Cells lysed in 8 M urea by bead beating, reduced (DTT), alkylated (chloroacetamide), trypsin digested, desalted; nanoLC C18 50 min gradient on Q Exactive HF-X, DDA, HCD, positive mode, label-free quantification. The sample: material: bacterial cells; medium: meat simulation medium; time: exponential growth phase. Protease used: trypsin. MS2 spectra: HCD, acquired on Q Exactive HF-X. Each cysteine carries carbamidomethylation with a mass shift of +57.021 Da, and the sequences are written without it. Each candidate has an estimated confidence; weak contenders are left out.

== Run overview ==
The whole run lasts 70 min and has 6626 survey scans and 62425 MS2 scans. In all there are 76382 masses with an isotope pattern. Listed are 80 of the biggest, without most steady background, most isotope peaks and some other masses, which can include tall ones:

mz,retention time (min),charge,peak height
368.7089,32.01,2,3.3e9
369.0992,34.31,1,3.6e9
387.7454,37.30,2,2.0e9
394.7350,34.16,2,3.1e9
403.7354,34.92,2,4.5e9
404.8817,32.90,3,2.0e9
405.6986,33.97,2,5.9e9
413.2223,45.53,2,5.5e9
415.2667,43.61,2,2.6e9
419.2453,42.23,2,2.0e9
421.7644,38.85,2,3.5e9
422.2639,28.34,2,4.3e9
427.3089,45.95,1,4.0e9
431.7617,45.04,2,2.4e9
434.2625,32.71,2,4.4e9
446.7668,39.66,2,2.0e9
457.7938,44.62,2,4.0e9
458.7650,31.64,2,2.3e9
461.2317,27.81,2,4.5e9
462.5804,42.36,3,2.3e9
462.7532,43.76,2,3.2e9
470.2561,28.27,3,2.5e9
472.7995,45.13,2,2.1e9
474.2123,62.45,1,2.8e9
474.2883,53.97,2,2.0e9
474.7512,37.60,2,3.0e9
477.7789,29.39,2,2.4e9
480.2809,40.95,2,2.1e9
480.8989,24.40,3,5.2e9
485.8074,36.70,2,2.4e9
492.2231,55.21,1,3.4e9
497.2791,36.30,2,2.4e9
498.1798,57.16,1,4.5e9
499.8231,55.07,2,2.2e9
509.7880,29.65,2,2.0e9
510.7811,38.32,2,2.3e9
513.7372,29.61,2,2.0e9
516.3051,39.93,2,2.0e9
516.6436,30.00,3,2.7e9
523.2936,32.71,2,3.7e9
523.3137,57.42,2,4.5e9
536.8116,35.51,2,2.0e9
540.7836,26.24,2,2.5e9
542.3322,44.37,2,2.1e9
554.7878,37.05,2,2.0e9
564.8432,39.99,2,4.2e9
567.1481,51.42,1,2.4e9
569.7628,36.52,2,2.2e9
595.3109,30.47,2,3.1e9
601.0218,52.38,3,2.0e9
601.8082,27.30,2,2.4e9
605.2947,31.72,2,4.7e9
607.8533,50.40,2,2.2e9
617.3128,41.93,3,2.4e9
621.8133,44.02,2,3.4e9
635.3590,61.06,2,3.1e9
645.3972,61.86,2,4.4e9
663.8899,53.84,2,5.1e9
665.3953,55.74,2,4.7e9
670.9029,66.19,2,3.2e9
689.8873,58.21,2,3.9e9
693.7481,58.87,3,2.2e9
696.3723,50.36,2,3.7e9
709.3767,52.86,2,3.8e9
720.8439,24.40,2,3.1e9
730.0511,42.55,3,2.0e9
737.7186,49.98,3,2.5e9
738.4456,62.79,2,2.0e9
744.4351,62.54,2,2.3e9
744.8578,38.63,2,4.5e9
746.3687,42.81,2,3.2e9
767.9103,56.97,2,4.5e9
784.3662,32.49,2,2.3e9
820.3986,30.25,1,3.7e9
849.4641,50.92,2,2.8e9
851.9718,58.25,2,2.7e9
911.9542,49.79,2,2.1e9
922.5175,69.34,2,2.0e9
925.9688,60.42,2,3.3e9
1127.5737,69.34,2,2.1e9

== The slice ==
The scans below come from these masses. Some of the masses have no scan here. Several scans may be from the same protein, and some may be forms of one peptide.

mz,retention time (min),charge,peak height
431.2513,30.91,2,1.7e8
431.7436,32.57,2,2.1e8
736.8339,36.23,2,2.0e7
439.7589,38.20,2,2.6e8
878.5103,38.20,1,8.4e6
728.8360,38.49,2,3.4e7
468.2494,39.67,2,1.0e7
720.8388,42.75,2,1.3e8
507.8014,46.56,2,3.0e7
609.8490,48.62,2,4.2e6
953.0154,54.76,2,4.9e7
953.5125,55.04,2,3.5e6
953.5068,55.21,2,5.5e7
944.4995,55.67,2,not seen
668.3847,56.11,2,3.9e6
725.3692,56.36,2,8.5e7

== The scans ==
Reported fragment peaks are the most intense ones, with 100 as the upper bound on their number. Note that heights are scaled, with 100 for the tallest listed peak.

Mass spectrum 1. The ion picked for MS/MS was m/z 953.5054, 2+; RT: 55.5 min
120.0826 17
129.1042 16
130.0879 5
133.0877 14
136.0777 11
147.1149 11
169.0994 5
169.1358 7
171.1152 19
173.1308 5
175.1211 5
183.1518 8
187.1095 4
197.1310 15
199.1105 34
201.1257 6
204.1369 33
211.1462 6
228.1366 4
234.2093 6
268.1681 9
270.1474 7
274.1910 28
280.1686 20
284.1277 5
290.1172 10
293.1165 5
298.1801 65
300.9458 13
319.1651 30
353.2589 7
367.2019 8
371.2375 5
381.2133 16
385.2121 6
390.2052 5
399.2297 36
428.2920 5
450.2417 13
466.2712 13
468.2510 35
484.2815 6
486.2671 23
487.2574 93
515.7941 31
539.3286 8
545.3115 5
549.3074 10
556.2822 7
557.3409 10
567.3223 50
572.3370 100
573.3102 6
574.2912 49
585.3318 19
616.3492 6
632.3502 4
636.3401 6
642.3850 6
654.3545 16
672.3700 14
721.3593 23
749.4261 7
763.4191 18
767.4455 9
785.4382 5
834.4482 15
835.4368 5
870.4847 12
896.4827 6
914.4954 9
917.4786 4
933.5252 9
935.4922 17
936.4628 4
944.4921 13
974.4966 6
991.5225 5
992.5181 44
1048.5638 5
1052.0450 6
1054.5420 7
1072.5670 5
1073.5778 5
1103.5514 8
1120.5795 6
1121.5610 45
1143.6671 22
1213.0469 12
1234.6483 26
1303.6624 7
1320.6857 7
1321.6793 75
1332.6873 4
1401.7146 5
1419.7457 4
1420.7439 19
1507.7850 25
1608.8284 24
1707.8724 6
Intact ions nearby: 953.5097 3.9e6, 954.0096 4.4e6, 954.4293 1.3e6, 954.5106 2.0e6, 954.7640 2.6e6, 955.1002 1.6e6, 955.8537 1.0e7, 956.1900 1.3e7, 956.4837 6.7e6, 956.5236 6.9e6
Labelled peaks: 147.11 y(1), 204.14 y(2), 319.17 y(3), 390.21 y(4), 487.26 y(5), 574.29 y(6), 721.36 y(7), 834.45 y(8), 935.49 y(9), 468.25 y(9) 2+, 992.52 y(10), 1121.56 y(11), 1234.65 y(12), 1321.68 y(13), 1420.74 y(14), 1507.79 y(15), 1608.83 y(16), 199.11 b(2), 298.18 b(3), 399.23 b(4), 486.27 b(5), 585.33 b(6), 672.37 b(7), 914.50 b(9), 1072.57 b(11), 1419.75 b(14), 129.10 y(1)-H2O, 130.09 y(1)-NH3, 187.11 y(2)-NH3, 556.28 y(6)-H2O, 917.48 y(9)-H2O, 1103.55 y(11)-H2O, 1303.66 y(13)-H2O, 280.17 b(3)-H2O, 567.32 b(6)-H2O, 654.35 b(7)-H2O, 767.45 b(8)-H2O, 896.48 b(9)-H2O, 171.12 a(2), 944.49 p-H2O 2+, 169.10 PA internal, 169.14 PV-CO internal, 173.13 VT-CO internal, 197.13 PV internal, 201.13 VT internal, 284.13 PAN[Deamidated] internal, 385.21 PVTS internal, 484.28 PVTSV internal, 120.08 imm F, 1073.58 b(11) isotope
Best match: TPVTSVSIEGTLFSPAN[Deamidated]GK
Probability correct: 99%
Next best: none in contention

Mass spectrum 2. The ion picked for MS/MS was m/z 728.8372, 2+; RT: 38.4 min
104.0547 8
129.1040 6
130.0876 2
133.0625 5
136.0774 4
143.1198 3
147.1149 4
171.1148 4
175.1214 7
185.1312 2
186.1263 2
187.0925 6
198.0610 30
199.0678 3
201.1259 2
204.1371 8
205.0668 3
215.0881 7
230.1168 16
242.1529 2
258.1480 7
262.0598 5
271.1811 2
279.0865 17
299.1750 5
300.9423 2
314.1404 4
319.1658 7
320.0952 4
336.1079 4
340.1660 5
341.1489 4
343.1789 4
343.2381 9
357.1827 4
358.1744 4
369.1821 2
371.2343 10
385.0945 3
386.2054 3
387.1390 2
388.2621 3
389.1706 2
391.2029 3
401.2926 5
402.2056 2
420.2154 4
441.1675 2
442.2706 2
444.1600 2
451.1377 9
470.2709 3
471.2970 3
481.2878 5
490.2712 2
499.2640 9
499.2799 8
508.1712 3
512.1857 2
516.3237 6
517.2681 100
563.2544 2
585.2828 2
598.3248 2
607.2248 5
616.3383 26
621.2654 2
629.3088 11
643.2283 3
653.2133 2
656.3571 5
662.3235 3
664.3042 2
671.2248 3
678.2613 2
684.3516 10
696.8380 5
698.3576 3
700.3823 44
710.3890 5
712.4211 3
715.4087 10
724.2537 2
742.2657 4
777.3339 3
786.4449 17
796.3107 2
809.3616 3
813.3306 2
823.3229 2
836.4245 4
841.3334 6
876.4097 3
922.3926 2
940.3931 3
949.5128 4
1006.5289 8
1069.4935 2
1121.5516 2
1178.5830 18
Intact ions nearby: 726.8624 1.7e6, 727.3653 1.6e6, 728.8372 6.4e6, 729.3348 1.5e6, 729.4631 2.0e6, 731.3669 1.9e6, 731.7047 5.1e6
Labelled peaks: 147.11 y(1), 204.14 y(2), 319.17 y(3), 420.22 y(4), 517.27 y(5), 616.34 y(6), 715.41 y(7), 786.44 y(8), 949.51 y(9), 1006.53 y(10), 1178.58 y(12), 279.09 b(2), 336.11 b(3), 451.14 b(4), 671.22 b(6), 742.27 b(7), 841.33 b(8), 129.10 y(1)-H2O, 130.09 y(1)-NH3, 186.13 y(2)-H2O, 402.21 y(4)-H2O, 598.32 y(6)-H2O, 215.09 b(2)-CH4SO, 387.14 b(4)-CH4SO, 444.16 b(5)-CH4SO, 607.22 b(6)-CH4SO, 653.21 b(6)-H2O, 678.26 b(7)-CH4SO, 724.25 b(7)-H2O, 777.33 b(8)-CH4SO, 823.32 b(8)-H2O, 876.41 b(9)-CH4SO, 922.39 b(9)-H2O, 643.23 a(6), 696.84 p-CH4SO 2+, 143.12 AV-CO internal, 171.11 AV internal, 205.07 M[Oxidation]G internal, 314.14 PTD internal, 320.10 M[Oxidation]GD internal, 391.20 GYAV internal, 104.05 imm M, 136.08 imm Y
Best match: MM[Oxidation]GDGYAVVPTDGK
Probability correct: 50%
Next best: M[Oxidation]MGDGYAVVPTDGK (50%)

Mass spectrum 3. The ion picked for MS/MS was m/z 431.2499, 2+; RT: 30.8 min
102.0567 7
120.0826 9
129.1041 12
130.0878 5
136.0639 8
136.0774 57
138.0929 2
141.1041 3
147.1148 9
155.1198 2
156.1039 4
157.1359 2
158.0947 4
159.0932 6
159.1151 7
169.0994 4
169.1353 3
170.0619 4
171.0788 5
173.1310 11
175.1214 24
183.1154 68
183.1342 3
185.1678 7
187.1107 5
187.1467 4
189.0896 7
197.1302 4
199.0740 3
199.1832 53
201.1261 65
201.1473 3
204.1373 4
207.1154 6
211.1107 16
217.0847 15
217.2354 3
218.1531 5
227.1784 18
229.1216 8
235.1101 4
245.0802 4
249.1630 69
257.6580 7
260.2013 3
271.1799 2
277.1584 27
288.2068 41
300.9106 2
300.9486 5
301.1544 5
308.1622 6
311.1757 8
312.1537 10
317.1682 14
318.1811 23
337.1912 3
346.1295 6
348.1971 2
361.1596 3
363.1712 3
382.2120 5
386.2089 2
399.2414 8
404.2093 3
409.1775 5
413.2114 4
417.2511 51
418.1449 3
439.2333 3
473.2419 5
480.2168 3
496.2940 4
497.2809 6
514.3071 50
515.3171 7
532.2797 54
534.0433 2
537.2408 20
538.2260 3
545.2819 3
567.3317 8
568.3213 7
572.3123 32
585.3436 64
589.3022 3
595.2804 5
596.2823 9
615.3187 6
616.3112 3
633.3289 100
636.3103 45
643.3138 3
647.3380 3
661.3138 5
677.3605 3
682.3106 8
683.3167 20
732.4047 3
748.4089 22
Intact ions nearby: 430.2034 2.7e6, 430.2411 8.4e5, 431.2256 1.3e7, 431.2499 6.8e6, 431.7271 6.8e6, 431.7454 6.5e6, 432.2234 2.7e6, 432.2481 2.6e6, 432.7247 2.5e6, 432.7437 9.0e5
Labelled peaks: 147.11 y(1), 204.14 y(2), 318.18 y(3), 417.25 y(4), 514.31 y(5), 257.66 y(5) 2+, 585.34 y(6), 748.41 y(7), 277.16 b(2), 348.20 b(3), 129.10 y(1)-H2O, 130.09 y(1)-NH3, 187.11 y(2)-NH3, 301.15 y(3)-NH3, 399.24 y(4)-H2O, 497.28 y(5)-NH3, 568.32 y(6)-NH3, 249.16 a(2), 311.18 PVN internal, 382.21 APVN internal, 136.08 imm Y
Best match: IYAPVNGK
Probability correct: 99%
Next best: none in contention

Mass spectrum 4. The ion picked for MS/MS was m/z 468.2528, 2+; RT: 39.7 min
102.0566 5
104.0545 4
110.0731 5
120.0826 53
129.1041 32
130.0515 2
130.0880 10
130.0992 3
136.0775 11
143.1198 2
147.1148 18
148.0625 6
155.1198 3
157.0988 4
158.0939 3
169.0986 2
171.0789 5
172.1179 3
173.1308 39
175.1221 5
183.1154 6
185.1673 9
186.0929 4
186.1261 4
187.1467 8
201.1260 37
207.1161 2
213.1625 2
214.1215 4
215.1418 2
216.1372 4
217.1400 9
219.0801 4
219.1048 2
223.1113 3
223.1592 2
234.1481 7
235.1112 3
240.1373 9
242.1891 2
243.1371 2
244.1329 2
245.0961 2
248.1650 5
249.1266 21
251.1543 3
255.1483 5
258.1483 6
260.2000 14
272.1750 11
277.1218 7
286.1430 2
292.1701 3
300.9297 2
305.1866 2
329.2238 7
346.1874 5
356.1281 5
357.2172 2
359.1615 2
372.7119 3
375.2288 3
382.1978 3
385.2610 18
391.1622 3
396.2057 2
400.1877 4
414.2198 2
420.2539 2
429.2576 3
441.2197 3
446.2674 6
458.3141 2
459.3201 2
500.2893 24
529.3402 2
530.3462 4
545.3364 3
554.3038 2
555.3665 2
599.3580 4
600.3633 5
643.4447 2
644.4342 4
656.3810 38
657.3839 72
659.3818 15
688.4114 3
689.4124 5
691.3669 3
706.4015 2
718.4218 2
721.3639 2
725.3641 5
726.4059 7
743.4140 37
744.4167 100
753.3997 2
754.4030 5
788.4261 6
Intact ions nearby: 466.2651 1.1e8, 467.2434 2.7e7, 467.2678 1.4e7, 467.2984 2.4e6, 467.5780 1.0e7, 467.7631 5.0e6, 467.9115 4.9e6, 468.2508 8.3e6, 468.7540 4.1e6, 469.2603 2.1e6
Labelled peaks: 147.11 y(1), 260.20 y(2), 375.23 y(3), 446.27 y(4), 545.34 y(5), 659.38 y(6), 788.43 y(7), 277.12 b(2), 391.16 b(3), 129.10 y(1)-H2O, 130.09 y(1)-NH3, 242.19 y(2)-H2O, 357.22 y(3)-H2O, 249.13 a(2), 102.06 imm E, 120.08 imm F
Best match: FENVADLK
Probability correct: 99%
Next best: none in contention

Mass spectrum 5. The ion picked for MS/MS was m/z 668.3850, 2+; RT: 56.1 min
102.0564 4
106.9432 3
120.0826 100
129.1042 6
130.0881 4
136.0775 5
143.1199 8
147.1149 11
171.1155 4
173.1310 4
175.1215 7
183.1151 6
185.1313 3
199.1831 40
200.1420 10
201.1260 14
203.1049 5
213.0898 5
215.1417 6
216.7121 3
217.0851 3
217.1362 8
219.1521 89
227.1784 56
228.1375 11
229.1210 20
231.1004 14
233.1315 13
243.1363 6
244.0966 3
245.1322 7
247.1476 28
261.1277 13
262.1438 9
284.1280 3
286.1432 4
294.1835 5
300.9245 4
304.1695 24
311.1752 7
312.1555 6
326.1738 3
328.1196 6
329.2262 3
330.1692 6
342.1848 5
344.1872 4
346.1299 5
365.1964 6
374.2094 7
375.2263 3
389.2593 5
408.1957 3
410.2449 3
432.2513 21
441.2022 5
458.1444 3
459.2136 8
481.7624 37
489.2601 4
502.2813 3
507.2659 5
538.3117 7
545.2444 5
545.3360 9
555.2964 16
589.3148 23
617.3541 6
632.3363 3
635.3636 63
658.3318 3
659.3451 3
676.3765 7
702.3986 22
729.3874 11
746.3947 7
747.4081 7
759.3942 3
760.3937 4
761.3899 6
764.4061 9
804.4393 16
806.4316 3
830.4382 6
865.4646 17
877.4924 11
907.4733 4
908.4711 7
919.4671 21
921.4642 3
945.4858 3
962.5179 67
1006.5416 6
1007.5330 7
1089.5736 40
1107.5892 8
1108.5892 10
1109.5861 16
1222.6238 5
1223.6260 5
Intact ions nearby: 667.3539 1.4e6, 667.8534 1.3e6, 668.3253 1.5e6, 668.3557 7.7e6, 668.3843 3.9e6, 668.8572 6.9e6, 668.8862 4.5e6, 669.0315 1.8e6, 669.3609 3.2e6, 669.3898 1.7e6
Labelled peaks: 175.12 y(1), 502.28 y(4), 589.31 y(5), 702.40 y(6), 865.46 y(7), 962.52 y(8), 481.76 y(8) 2+, 1109.59 y(9), 555.30 y(9) 2+, 227.18 b(2), 945.49 y(8)-NH3, 199.18 a(2), 374.21 PYL internal, 408.20 FPY internal, 120.08 imm F, 136.08 imm Y
Best match: LLFPYLSQAQR
Probability correct: 99%
Next best: none in contention
Further peaks fit a co-eluting peptide: IDTELEPPFFK, charge 2, m/z 668.36; its peaks: 147.11 y(1), 229.12 b(2), 294.18 y(2), 330.17 b(3), 459.21 b(4), 538.31 y(4), 635.36 y(5), 764.41 y(6), 877.49 y(7), 1006.54 y(8), 1107.59 y(9)

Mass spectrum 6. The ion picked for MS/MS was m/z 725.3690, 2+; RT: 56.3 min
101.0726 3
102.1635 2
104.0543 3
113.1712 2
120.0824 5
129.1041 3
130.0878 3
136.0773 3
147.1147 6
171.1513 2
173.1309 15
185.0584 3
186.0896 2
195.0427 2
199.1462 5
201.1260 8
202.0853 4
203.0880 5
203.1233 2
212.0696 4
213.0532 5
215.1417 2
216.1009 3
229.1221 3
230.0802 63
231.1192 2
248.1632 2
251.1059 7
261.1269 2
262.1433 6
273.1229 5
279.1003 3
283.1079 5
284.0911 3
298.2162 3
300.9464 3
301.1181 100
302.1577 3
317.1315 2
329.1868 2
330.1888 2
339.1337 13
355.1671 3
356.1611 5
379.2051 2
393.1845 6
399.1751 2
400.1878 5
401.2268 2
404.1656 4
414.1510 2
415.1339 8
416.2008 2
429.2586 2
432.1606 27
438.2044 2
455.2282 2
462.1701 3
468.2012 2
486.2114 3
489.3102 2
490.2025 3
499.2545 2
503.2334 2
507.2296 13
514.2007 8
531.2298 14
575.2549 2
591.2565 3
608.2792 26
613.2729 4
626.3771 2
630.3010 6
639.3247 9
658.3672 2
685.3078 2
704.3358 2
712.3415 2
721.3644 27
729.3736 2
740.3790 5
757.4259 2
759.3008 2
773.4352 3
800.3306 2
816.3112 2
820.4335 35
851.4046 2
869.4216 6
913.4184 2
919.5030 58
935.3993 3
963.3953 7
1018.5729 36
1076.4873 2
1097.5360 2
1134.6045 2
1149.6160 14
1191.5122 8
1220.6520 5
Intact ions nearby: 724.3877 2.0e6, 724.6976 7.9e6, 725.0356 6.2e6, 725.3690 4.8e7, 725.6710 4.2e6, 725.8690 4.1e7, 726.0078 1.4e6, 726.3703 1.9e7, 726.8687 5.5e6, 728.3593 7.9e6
Labelled peaks: 147.11 y(1), 262.14 y(2), 393.18 y(3), 507.23 y(4), 608.28 y(5), 721.36 y(6), 820.43 y(7), 919.50 y(8), 1018.57 y(9), 1149.62 y(10), 1220.65 y(11), 230.08 b(2), 301.12 b(3), 432.16 b(4), 531.23 b(5), 630.30 b(6), 729.37 b(7), 129.10 y(1)-H2O, 130.09 y(1)-NH3, 490.20 y(4)-NH3, 591.26 y(5)-NH3, 704.34 y(6)-NH3, 212.07 b(2)-H2O, 213.05 b(2)-NH3, 283.11 b(3)-H2O, 284.09 b(3)-NH3, 414.15 b(4)-H2O, 415.13 b(4)-NH3, 514.20 b(5)-NH3, 613.27 b(6)-NH3, 712.34 b(7)-NH3, 202.09 a(2), 273.12 a(3), 404.17 a(4), 503.23 a(5), 171.15 VV-CO internal, 186.09 NA internal, 199.15 VV internal, 203.09 AM internal, 203.12 MV-CO internal, 215.14 IT internal, 216.10 TN internal, 231.12 MV internal, 298.22 VVV internal, 302.16 AMV internal, 317.13 NAM internal, 329.19 ITN internal, 330.19 MVV internal, 401.23 AMVV internal, 416.20 NAMV internal, 429.26 MVVV internal, 462.17 TNMD internal, 104.05 imm M
Best match: DNAMVVVITNMDK
Probability correct: 99%
Next best: none in contention

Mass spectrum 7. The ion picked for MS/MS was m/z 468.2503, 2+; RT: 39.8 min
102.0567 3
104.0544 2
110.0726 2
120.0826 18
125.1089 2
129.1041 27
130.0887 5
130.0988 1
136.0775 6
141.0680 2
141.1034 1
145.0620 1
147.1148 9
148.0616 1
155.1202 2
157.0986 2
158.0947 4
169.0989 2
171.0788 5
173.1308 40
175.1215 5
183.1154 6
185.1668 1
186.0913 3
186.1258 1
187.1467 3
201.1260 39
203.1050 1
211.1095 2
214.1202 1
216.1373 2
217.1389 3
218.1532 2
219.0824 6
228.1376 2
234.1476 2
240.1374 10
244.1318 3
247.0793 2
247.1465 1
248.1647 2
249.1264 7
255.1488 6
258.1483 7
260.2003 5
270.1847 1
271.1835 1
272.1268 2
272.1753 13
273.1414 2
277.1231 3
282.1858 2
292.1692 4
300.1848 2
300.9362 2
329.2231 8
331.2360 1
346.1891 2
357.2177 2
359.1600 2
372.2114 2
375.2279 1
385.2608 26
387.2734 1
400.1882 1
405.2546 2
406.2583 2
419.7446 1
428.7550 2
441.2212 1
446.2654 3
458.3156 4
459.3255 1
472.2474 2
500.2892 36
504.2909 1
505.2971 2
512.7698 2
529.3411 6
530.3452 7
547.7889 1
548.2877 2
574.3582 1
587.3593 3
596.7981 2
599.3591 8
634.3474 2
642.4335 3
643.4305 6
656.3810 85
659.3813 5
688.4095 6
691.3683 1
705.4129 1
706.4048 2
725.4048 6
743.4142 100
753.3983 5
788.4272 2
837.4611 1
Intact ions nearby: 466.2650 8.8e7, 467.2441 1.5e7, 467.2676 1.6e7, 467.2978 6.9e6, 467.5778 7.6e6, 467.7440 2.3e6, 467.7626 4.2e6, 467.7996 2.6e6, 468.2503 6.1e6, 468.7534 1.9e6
Same precursor as scan 4 and at about the same time. Recurring here: that scan's b(2), y(1), y(2), y(3), y(4), y(6) and y(7).
Labelled peaks: 147.11 y(1), 260.20 y(2), 375.23 y(3), 446.27 y(4), 659.38 y(6), 788.43 y(7), 277.12 b(2), 129.10 y(1)-H2O, 130.09 y(1)-NH3, 357.22 y(3)-H2O, 249.13 a(2), 102.06 imm E, 120.08 imm F
Best match: FENVADLK
Probability correct: 90%
Next best: none in contention

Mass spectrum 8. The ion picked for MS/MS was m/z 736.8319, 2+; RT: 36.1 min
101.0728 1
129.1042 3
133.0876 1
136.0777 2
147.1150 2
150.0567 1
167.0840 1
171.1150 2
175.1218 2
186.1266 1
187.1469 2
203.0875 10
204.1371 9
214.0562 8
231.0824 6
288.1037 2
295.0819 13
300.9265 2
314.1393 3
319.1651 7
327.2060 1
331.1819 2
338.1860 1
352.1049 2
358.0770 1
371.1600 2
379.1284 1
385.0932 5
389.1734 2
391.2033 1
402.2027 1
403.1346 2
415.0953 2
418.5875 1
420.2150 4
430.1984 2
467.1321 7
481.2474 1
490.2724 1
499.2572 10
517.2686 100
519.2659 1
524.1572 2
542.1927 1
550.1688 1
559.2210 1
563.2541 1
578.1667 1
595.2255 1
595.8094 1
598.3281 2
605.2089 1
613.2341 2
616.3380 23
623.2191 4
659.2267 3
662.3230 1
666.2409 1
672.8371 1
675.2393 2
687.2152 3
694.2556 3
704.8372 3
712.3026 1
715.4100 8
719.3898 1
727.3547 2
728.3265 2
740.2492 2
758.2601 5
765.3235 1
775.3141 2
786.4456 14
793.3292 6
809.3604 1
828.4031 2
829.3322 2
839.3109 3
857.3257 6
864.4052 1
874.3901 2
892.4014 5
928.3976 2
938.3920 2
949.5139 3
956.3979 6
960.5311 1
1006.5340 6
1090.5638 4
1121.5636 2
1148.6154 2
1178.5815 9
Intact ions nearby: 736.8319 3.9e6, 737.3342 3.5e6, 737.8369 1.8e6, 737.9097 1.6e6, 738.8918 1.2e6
Labelled peaks: 147.12 y(1), 204.14 y(2), 319.17 y(3), 420.22 y(4), 517.27 y(5), 616.34 y(6), 715.41 y(7), 786.45 y(8), 949.51 y(9), 1006.53 y(10), 1121.56 y(11), 1178.58 y(12), 295.08 b(2), 352.10 b(3), 467.13 b(4), 524.16 b(5), 687.22 b(6), 758.26 b(7), 857.33 b(8), 956.40 b(9), 129.10 y(1)-H2O, 186.13 y(2)-H2O, 402.20 y(4)-H2O, 499.26 y(5)-H2O, 598.33 y(6)-H2O, 231.08 b(2)-CH4SO, 288.10 b(3)-CH4SO, 403.13 b(4)-CH4SO, 623.22 b(6)-CH4SO, 694.26 b(7)-CH4SO, 740.25 b(7)-H2O, 793.33 b(8)-CH4SO, 839.31 b(8)-H2O, 892.40 b(9)-CH4SO, 938.39 b(9)-H2O, 659.23 a(6), 829.33 a(8), 928.40 a(9), 704.84 p-CH4SO 2+, 728.33 p-NH3 2+, 171.12 AV internal, 314.14 PTD internal, 371.16 PTDG internal, 391.20 GYAV internal, 136.08 imm Y
Best match: M[Oxidation]M[Oxidation]GDGYAVVPTDGK
Probability correct: 99%
Next best: none in contention

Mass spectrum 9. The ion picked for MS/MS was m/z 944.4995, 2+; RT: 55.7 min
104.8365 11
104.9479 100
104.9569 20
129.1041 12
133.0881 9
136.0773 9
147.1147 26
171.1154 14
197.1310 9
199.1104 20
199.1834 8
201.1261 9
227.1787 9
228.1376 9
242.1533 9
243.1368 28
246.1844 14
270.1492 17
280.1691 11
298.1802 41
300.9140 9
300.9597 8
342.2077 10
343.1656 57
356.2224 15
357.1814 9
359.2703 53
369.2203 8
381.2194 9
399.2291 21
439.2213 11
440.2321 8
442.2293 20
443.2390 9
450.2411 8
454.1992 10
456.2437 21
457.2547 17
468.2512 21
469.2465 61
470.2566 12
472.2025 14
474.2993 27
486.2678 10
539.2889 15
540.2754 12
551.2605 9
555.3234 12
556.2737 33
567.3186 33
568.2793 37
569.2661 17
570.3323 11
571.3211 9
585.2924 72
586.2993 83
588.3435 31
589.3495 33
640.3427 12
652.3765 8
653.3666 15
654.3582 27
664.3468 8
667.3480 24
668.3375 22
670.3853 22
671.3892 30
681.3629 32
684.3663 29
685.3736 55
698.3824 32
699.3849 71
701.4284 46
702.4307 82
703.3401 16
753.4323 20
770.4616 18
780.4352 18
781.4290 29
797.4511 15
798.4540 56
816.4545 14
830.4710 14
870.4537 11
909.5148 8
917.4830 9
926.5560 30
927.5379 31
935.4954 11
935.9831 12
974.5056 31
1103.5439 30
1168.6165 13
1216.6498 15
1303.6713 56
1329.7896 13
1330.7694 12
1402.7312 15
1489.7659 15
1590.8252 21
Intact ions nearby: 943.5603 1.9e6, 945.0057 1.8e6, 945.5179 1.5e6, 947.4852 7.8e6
Labelled peaks: none made
Best match: unassigned

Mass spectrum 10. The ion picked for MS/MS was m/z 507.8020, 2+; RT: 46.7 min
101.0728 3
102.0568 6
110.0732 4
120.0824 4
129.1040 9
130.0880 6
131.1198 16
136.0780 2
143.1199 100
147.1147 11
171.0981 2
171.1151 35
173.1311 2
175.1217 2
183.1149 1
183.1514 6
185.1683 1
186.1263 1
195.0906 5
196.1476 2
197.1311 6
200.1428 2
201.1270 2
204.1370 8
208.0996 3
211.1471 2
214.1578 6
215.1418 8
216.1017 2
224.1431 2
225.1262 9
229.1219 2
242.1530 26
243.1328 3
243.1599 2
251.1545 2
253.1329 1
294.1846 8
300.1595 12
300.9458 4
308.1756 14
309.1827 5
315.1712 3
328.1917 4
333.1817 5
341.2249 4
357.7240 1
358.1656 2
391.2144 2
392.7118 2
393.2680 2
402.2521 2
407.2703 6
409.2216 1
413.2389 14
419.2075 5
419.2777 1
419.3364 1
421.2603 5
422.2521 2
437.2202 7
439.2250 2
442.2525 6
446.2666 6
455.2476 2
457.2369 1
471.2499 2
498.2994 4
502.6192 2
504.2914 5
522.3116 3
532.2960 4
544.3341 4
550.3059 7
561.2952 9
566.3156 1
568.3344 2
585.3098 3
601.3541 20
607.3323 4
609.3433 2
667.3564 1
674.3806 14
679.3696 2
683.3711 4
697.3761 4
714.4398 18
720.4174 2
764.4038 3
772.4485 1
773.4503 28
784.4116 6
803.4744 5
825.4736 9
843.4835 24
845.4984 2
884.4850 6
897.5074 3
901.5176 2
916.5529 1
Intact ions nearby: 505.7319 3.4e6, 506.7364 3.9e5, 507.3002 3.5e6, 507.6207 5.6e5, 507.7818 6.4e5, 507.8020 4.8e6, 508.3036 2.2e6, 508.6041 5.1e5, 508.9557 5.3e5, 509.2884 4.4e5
Labelled peaks: 147.11 y(1), 204.14 y(2), 333.18 y(3), 446.27 y(4), 561.30 y(5), 674.38 y(6), 773.45 y(7), 901.52 y(8), 242.15 b(2), 341.22 b(3), 129.10 y(1)-H2O, 130.09 y(1)-NH3, 186.13 y(2)-H2O, 315.17 y(3)-H2O, 884.49 y(8)-NH3, 442.25 y(8)-H2O 2+, 224.14 b(2)-H2O, 225.13 b(2)-NH3, 214.16 a(2), 300.16 LEG internal, 328.19 VID internal, 358.17 DLE internal, 471.25 IDLE internal, 101.07 imm Q, 102.06 imm E
Best match: LQVIDLEGK
Probability correct: 99%
Next best: none in contention

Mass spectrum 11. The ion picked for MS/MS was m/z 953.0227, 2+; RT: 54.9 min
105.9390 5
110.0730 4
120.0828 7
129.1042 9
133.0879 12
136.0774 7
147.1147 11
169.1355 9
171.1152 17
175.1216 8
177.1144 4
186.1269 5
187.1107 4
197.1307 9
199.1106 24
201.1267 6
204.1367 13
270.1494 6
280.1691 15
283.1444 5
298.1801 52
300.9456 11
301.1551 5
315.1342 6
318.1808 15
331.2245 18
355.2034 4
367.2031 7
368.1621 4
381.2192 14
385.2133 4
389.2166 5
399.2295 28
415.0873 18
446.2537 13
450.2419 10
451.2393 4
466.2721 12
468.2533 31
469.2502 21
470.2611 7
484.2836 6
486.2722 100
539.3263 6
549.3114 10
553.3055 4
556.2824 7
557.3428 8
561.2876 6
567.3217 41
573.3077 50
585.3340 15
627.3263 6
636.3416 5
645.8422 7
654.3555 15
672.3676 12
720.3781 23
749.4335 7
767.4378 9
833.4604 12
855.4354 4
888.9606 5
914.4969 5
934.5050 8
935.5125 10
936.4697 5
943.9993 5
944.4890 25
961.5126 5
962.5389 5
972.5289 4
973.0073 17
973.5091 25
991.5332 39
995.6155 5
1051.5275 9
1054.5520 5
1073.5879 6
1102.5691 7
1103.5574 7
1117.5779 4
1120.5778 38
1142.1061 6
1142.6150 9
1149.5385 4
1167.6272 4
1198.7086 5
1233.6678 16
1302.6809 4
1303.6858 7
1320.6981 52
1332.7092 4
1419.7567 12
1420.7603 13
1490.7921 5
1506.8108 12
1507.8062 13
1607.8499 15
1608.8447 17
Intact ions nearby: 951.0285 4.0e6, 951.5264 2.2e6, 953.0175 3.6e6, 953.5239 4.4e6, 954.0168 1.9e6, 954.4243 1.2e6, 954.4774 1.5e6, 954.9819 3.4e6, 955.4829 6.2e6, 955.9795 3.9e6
Relative to scan 1, this peptide measures about 0.97 Da lighter. Shared peaks include scan 1's b(3), b(4), b(6), b(7), b(9), b(14), y(1) and y(2). Moved by the same mass: that scan's y(7) to 720.38, y(10) to 991.53, y(11) to 1120.58, y(12) to 1233.67, y(13) to 1320.70.
Labelled peaks: 147.11 y(1), 204.14 y(2), 318.18 y(3), 389.22 y(4), 486.27 y(5), 573.31 y(6), 720.38 y(7), 833.46 y(8), 934.51 y(9), 991.53 y(10), 1120.58 y(11), 1233.67 y(12), 1320.70 y(13), 1506.81 y(15), 1607.85 y(16), 199.11 b(2), 298.18 b(3), 399.23 b(4), 585.33 b(6), 672.37 b(7), 914.50 b(9), 1332.71 b(13), 1419.76 b(14), 129.10 y(1)-H2O, 186.13 y(2)-H2O, 187.11 y(2)-NH3, 301.16 y(3)-NH3, 469.25 y(5)-NH3, 556.28 y(6)-NH3, 1102.57 y(11)-H2O, 1103.56 y(11)-NH3, 1302.68 y(13)-H2O, 280.17 b(3)-H2O, 381.22 b(4)-H2O, 468.25 b(5)-H2O, 567.32 b(6)-H2O, 654.36 b(7)-H2O, 767.44 b(8)-H2O, 1054.55 b(11)-H2O, 171.12 a(2), 944.00 p-H2O 2+, 169.14 PV-CO internal, 197.13 PV internal, 201.13 VT internal, 283.14 PAN internal, 385.21 PVTS internal, 484.28 PVTSV internal, 120.08 imm F, 1420.76 b(14) isotope, 1507.81 y(15) isotope, 1608.84 y(16) isotope
Best match: TPVTSVSIEGTLFSPANGK
Probability correct: 90%
Next best: none in contention

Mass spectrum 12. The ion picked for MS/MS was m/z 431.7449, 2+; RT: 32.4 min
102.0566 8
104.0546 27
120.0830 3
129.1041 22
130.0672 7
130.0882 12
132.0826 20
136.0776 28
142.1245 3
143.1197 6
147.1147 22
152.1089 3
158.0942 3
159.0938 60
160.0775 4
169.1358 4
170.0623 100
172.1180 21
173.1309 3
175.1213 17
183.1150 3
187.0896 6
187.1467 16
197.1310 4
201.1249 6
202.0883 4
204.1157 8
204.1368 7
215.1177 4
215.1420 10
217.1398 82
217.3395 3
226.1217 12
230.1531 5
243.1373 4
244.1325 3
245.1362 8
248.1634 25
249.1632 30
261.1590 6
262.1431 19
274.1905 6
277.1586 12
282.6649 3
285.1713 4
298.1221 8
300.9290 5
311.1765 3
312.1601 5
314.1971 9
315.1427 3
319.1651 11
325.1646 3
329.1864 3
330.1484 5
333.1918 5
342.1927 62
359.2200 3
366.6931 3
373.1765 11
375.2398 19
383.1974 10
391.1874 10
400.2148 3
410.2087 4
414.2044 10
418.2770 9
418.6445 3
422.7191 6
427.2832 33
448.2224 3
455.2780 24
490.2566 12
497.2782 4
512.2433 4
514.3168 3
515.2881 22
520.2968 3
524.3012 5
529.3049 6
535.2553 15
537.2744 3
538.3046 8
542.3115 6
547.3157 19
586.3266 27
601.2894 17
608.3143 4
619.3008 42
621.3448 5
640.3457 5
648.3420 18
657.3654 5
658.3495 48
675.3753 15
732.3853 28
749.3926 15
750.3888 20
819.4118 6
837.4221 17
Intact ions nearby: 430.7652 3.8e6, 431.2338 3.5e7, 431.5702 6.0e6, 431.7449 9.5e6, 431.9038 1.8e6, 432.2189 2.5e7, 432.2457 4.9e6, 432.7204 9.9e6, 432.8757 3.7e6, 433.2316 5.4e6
Against scan 3, the neutral mass is about 0.99 Da heavier. The peaks in common include scan 3's b(2), y(1) and y(2). Shifted by that mass: scan 3's y(3) to 319.17, y(5) to 515.29, y(6) to 586.33, y(7) to 749.39.
Labelled peaks: 147.11 y(1), 204.14 y(2), 319.17 y(3), 515.29 y(5), 586.33 y(6), 749.39 y(7), 277.16 b(2), 129.10 y(1)-H2O, 130.09 y(1)-NH3, 249.16 a(2), 136.08 imm Y
Best match: IYAPVN[Deamidated]GK
Probability correct: 85%
Next best: none of these (15%)

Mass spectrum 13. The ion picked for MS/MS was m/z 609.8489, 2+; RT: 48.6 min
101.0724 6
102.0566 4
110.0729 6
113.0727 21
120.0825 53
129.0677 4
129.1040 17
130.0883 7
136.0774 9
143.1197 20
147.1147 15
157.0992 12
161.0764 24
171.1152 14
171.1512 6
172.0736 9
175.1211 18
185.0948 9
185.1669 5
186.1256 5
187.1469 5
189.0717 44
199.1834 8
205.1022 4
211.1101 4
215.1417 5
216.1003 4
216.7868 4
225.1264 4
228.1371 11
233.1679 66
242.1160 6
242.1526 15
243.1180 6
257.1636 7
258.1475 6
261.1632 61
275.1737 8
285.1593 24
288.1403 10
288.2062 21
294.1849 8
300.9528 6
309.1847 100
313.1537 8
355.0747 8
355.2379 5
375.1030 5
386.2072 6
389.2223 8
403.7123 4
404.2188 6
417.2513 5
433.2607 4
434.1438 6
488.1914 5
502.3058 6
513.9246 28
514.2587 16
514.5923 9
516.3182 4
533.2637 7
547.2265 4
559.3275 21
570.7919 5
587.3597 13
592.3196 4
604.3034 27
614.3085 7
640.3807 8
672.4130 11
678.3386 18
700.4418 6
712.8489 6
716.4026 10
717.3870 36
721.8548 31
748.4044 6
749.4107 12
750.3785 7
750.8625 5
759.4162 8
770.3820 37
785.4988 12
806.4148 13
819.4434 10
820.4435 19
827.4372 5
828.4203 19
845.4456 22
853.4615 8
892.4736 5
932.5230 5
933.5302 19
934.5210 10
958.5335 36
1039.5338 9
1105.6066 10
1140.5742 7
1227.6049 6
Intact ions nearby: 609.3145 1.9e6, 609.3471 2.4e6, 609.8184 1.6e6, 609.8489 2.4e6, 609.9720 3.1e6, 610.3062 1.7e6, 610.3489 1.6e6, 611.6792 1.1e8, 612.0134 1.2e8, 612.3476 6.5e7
Labelled peaks: 147.11 y(1), 275.17 y(2), 404.22 y(3), 533.26 y(4), 604.30 y(5), 717.39 y(6), 845.45 y(7), 958.53 y(8), 1105.61 y(9), 261.16 b(2), 502.31 b(4), 129.10 y(1)-H2O, 130.09 y(1)-NH3, 257.16 y(2)-H2O, 258.15 y(2)-NH3, 386.21 y(3)-H2O, 827.44 y(7)-H2O, 828.42 y(7)-NH3, 233.17 a(2), 355.24 IQL internal, 389.22 FIQ internal, 101.07 imm Q, 102.06 imm E, 120.08 imm F
Best match: IFIQLAEEQK
Probability correct: 99%
Next best: none in contention
Further peaks fit a co-eluting peptide: GMVPSGASTGEHEAVELR, charge 3, m/z 609.64; its peaks: 175.12 y(1), 189.07 b(2), 288.14 b(3), 288.21 y(2), 417.25 y(3), 516.32 y(4), 587.36 y(5), 716.40 y(6), 853.46 y(7), 1039.53 y(9), 1140.57 y(10), 1227.60 y(11)

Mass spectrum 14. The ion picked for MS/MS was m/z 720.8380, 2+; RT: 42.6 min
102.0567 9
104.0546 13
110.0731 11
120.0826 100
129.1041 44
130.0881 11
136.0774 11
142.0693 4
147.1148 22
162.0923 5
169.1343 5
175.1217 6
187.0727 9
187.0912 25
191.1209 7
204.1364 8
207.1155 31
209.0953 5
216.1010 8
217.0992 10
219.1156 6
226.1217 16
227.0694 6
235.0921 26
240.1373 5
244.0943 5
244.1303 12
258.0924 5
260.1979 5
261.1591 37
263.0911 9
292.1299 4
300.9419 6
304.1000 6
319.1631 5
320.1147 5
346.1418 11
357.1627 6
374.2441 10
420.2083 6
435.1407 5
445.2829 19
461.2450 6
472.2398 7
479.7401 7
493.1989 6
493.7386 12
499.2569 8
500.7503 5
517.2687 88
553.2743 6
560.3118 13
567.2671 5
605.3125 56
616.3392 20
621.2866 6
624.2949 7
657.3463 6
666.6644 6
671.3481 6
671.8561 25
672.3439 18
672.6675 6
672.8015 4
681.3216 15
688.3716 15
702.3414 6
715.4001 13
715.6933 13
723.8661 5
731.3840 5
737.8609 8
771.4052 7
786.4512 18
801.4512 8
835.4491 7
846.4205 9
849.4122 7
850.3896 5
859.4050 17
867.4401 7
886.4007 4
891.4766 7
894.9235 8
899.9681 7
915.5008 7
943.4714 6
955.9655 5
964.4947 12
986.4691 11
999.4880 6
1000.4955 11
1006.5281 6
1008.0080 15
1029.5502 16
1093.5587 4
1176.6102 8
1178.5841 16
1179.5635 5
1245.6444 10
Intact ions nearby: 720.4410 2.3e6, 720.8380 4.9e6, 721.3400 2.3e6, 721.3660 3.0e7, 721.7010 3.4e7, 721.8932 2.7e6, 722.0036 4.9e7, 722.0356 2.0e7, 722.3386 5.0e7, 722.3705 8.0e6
Compared with scan 8, this peptide measures about 31.99 Da lighter. Recurring here: scan 8's y(3), y(4), y(5), y(6), y(7), y(8), y(10) and y(12). Shifted by that mass: scan 8's b(2) to 263.09, b(3) to 320.11, b(4) to 435.14.
Labelled peaks: 147.11 y(1), 204.14 y(2), 319.16 y(3), 420.21 y(4), 517.27 y(5), 616.34 y(6), 715.40 y(7), 786.45 y(8), 1006.53 y(10), 1178.58 y(12), 263.09 b(2), 320.11 b(3), 435.14 b(4), 129.10 y(1)-H2O, 130.09 y(1)-NH3, 499.26 y(5)-H2O, 235.09 a(2), 292.13 GYA internal, 304.10 MGD internal, 104.05 imm M, 136.08 imm Y
Best match: MMGDGYAVVPTDGK
Probability correct: 99%
Next best: none in contention

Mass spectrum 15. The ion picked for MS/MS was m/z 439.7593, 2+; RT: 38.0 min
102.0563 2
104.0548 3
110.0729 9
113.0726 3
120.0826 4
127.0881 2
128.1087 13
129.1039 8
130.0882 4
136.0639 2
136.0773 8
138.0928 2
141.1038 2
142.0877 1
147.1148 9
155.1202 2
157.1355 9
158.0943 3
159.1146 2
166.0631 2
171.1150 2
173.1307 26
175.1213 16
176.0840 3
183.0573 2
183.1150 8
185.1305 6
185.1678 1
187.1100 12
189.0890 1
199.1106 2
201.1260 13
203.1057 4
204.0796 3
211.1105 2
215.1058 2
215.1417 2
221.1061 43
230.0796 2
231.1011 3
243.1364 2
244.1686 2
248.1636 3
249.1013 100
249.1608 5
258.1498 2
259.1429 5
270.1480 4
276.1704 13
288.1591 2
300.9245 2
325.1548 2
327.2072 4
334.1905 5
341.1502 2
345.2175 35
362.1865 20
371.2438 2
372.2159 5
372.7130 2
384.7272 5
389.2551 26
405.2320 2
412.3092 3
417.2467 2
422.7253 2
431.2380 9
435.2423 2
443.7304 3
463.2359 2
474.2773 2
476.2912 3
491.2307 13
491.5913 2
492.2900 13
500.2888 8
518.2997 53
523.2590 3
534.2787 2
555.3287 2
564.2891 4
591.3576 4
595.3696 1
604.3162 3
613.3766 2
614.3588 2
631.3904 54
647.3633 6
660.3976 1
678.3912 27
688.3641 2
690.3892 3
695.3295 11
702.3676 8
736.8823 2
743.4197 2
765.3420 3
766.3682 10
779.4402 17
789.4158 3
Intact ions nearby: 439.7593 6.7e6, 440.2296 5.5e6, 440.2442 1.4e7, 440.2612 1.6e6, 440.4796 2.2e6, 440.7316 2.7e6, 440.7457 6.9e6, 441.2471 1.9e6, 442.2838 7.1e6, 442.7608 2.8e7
Labelled peaks: 147.11 y(1), 248.16 y(2), 345.22 y(3), 492.29 y(4), 591.36 y(5), 678.39 y(6), 779.44 y(7), 201.13 b(2), 288.16 b(3), 129.10 y(1)-H2O, 130.09 y(1)-NH3, 327.21 y(3)-H2O, 474.28 y(4)-H2O, 183.12 b(2)-H2O, 270.15 b(3)-H2O, 173.13 a(2), 431.24 SVFP internal, 120.08 imm F
Best match: VTSVFPTK
Probability correct: 99%
Next best: none in contention
Further peaks fit a co-eluting peptide: IAMEM[Oxidation]LR, charge 2, m/z 440.23; its peaks: 175.12 y(1), 185.13 b(2), 435.24 y(3), 564.29 y(4), 695.33 y(5), 766.37 y(6)

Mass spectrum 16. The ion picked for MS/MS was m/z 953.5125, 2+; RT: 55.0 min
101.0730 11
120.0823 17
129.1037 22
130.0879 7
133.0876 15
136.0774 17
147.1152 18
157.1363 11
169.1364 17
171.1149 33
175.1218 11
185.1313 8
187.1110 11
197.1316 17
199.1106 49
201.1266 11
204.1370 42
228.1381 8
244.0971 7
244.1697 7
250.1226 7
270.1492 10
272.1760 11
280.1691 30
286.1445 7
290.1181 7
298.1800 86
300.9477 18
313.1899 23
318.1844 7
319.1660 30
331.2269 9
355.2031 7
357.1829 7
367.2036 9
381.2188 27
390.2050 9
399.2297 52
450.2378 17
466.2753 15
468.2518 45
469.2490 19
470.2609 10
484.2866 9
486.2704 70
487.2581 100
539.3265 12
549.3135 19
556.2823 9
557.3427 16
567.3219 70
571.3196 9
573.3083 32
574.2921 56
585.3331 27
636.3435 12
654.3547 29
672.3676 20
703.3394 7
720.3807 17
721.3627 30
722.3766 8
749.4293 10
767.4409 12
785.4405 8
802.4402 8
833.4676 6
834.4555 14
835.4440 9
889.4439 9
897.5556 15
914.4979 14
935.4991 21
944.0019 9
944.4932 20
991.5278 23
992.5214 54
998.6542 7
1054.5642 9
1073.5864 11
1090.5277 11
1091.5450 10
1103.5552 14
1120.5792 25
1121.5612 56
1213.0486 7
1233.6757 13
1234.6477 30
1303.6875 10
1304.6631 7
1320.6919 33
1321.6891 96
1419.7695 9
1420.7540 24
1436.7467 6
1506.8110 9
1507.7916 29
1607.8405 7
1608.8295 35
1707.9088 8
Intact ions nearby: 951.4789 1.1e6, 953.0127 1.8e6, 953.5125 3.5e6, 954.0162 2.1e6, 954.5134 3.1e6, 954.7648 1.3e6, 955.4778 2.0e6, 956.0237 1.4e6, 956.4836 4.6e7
The same precursor as scan 1 and at about the same time. Recurring here: that scan's y(9) 2+, y(10), y(11), y(12), y(13), y(14), y(15) and y(16).
Labelled peaks: 147.12 y(1), 204.14 y(2), 319.17 y(3), 390.21 y(4), 487.26 y(5), 574.29 y(6), 721.36 y(7), 834.46 y(8), 935.50 y(9), 468.25 y(9) 2+, 992.52 y(10), 1121.56 y(11), 1234.65 y(12), 1321.69 y(13), 1420.75 y(14), 1507.79 y(15), 1608.83 y(16), 1707.91 y(17), 199.11 b(2), 298.18 b(3), 399.23 b(4), 585.33 b(6), 672.37 b(7), 914.50 b(9), 1419.77 b(14), 129.10 y(1)-H2O, 130.09 y(1)-NH3, 187.11 y(2)-NH3, 556.28 y(6)-H2O, 1103.56 y(11)-H2O, 1304.66 y(13)-NH3, 280.17 b(3)-H2O, 381.22 b(4)-H2O, 567.32 b(6)-H2O, 654.35 b(7)-H2O, 767.44 b(8)-H2O, 1054.56 b(11)-H2O, 171.11 a(2), 169.14 PV-CO internal, 197.13 PV internal, 201.13 VT internal, 244.10 AN[Deamidated]G internal, 484.29 PVTSV internal, 571.32 PVTSVS internal, 120.08 imm F
Best match: TPVTSVSIEGTLFSPAN[Deamidated]GK
Probability correct: 98%
Next best: none in contention

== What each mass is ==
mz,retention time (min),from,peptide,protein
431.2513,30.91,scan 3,IYAPVNGK,PTS glucose transporter subunit IIA (A0AAW9JYC2)
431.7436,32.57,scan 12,IYAPVN[Deamidated]GK,PTS glucose transporter subunit IIA (A0AAW9JYC2)
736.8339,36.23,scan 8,M[Oxidation]M[Oxidation]GDGYAVVPTDGK,PTS glucose transporter subunit IIA (A0AAW9JYC2)
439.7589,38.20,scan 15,VTSVFPTK,PTS glucose transporter subunit IIA (A0AAW9JYC2)
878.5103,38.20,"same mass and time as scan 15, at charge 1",VTSVFPTK,PTS glucose transporter subunit IIA (A0AAW9JYC2)
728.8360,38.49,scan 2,MM[Oxidation]GDGYAVVPTDGK (site uncertain),PTS glucose transporter subunit IIA (A0AAW9JYC2)
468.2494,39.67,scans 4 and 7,FENVADLK,YqgU-like 6-bladed beta-propeller domain-containing protein (A0AAW9JRM1)
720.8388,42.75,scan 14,MMGDGYAVVPTDGK,PTS glucose transporter subunit IIA (A0AAW9JYC2)
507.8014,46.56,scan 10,LQVIDLEGK,YqgU-like 6-bladed beta-propeller domain-containing protein (A0AAW9JRM1)
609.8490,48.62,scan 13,IFIQLAEEQK,YqgU-like 6-bladed beta-propeller domain-containing protein (A0AAW9JRM1)
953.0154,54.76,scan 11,TPVTSVSIEGTLFSPANGK,PTS glucose transporter subunit IIA (A0AAW9JYC2)
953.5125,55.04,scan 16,TPVTSVSIEGTLFSPAN[Deamidated]GK,PTS glucose transporter subunit IIA (A0AAW9JYC2)
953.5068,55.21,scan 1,TPVTSVSIEGTLFSPAN[Deamidated]GK,PTS glucose transporter subunit IIA (A0AAW9JYC2)
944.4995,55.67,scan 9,unassigned,-
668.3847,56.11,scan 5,LLFPYLSQAQR,YqgU-like 6-bladed beta-propeller domain-containing protein (A0AAW9JRM1)
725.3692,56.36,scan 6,DNAMVVVITNMDK,PTS glucose transporter subunit IIA (A0AAW9JYC2)

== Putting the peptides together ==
- Scans 1, 2, 3, 6, 8, 11, 12, 14, 15 and 16: 5 peptides of PTS glucose transporter subunit IIA (RAK27_01580, A0AAW9JYC2). These scans cover residues 17-35, 51-80 and 139-151 of its 176 residues.
- Scans 4, 5, 7, 10 and 13: 4 peptides of YqgU-like 6-bladed beta-propeller domain-containing protein (RAK27_06250, A0AAW9JRM1). These scans cover residues 109-118, 121-129, 277-287 and 348-355 of its 372 residues.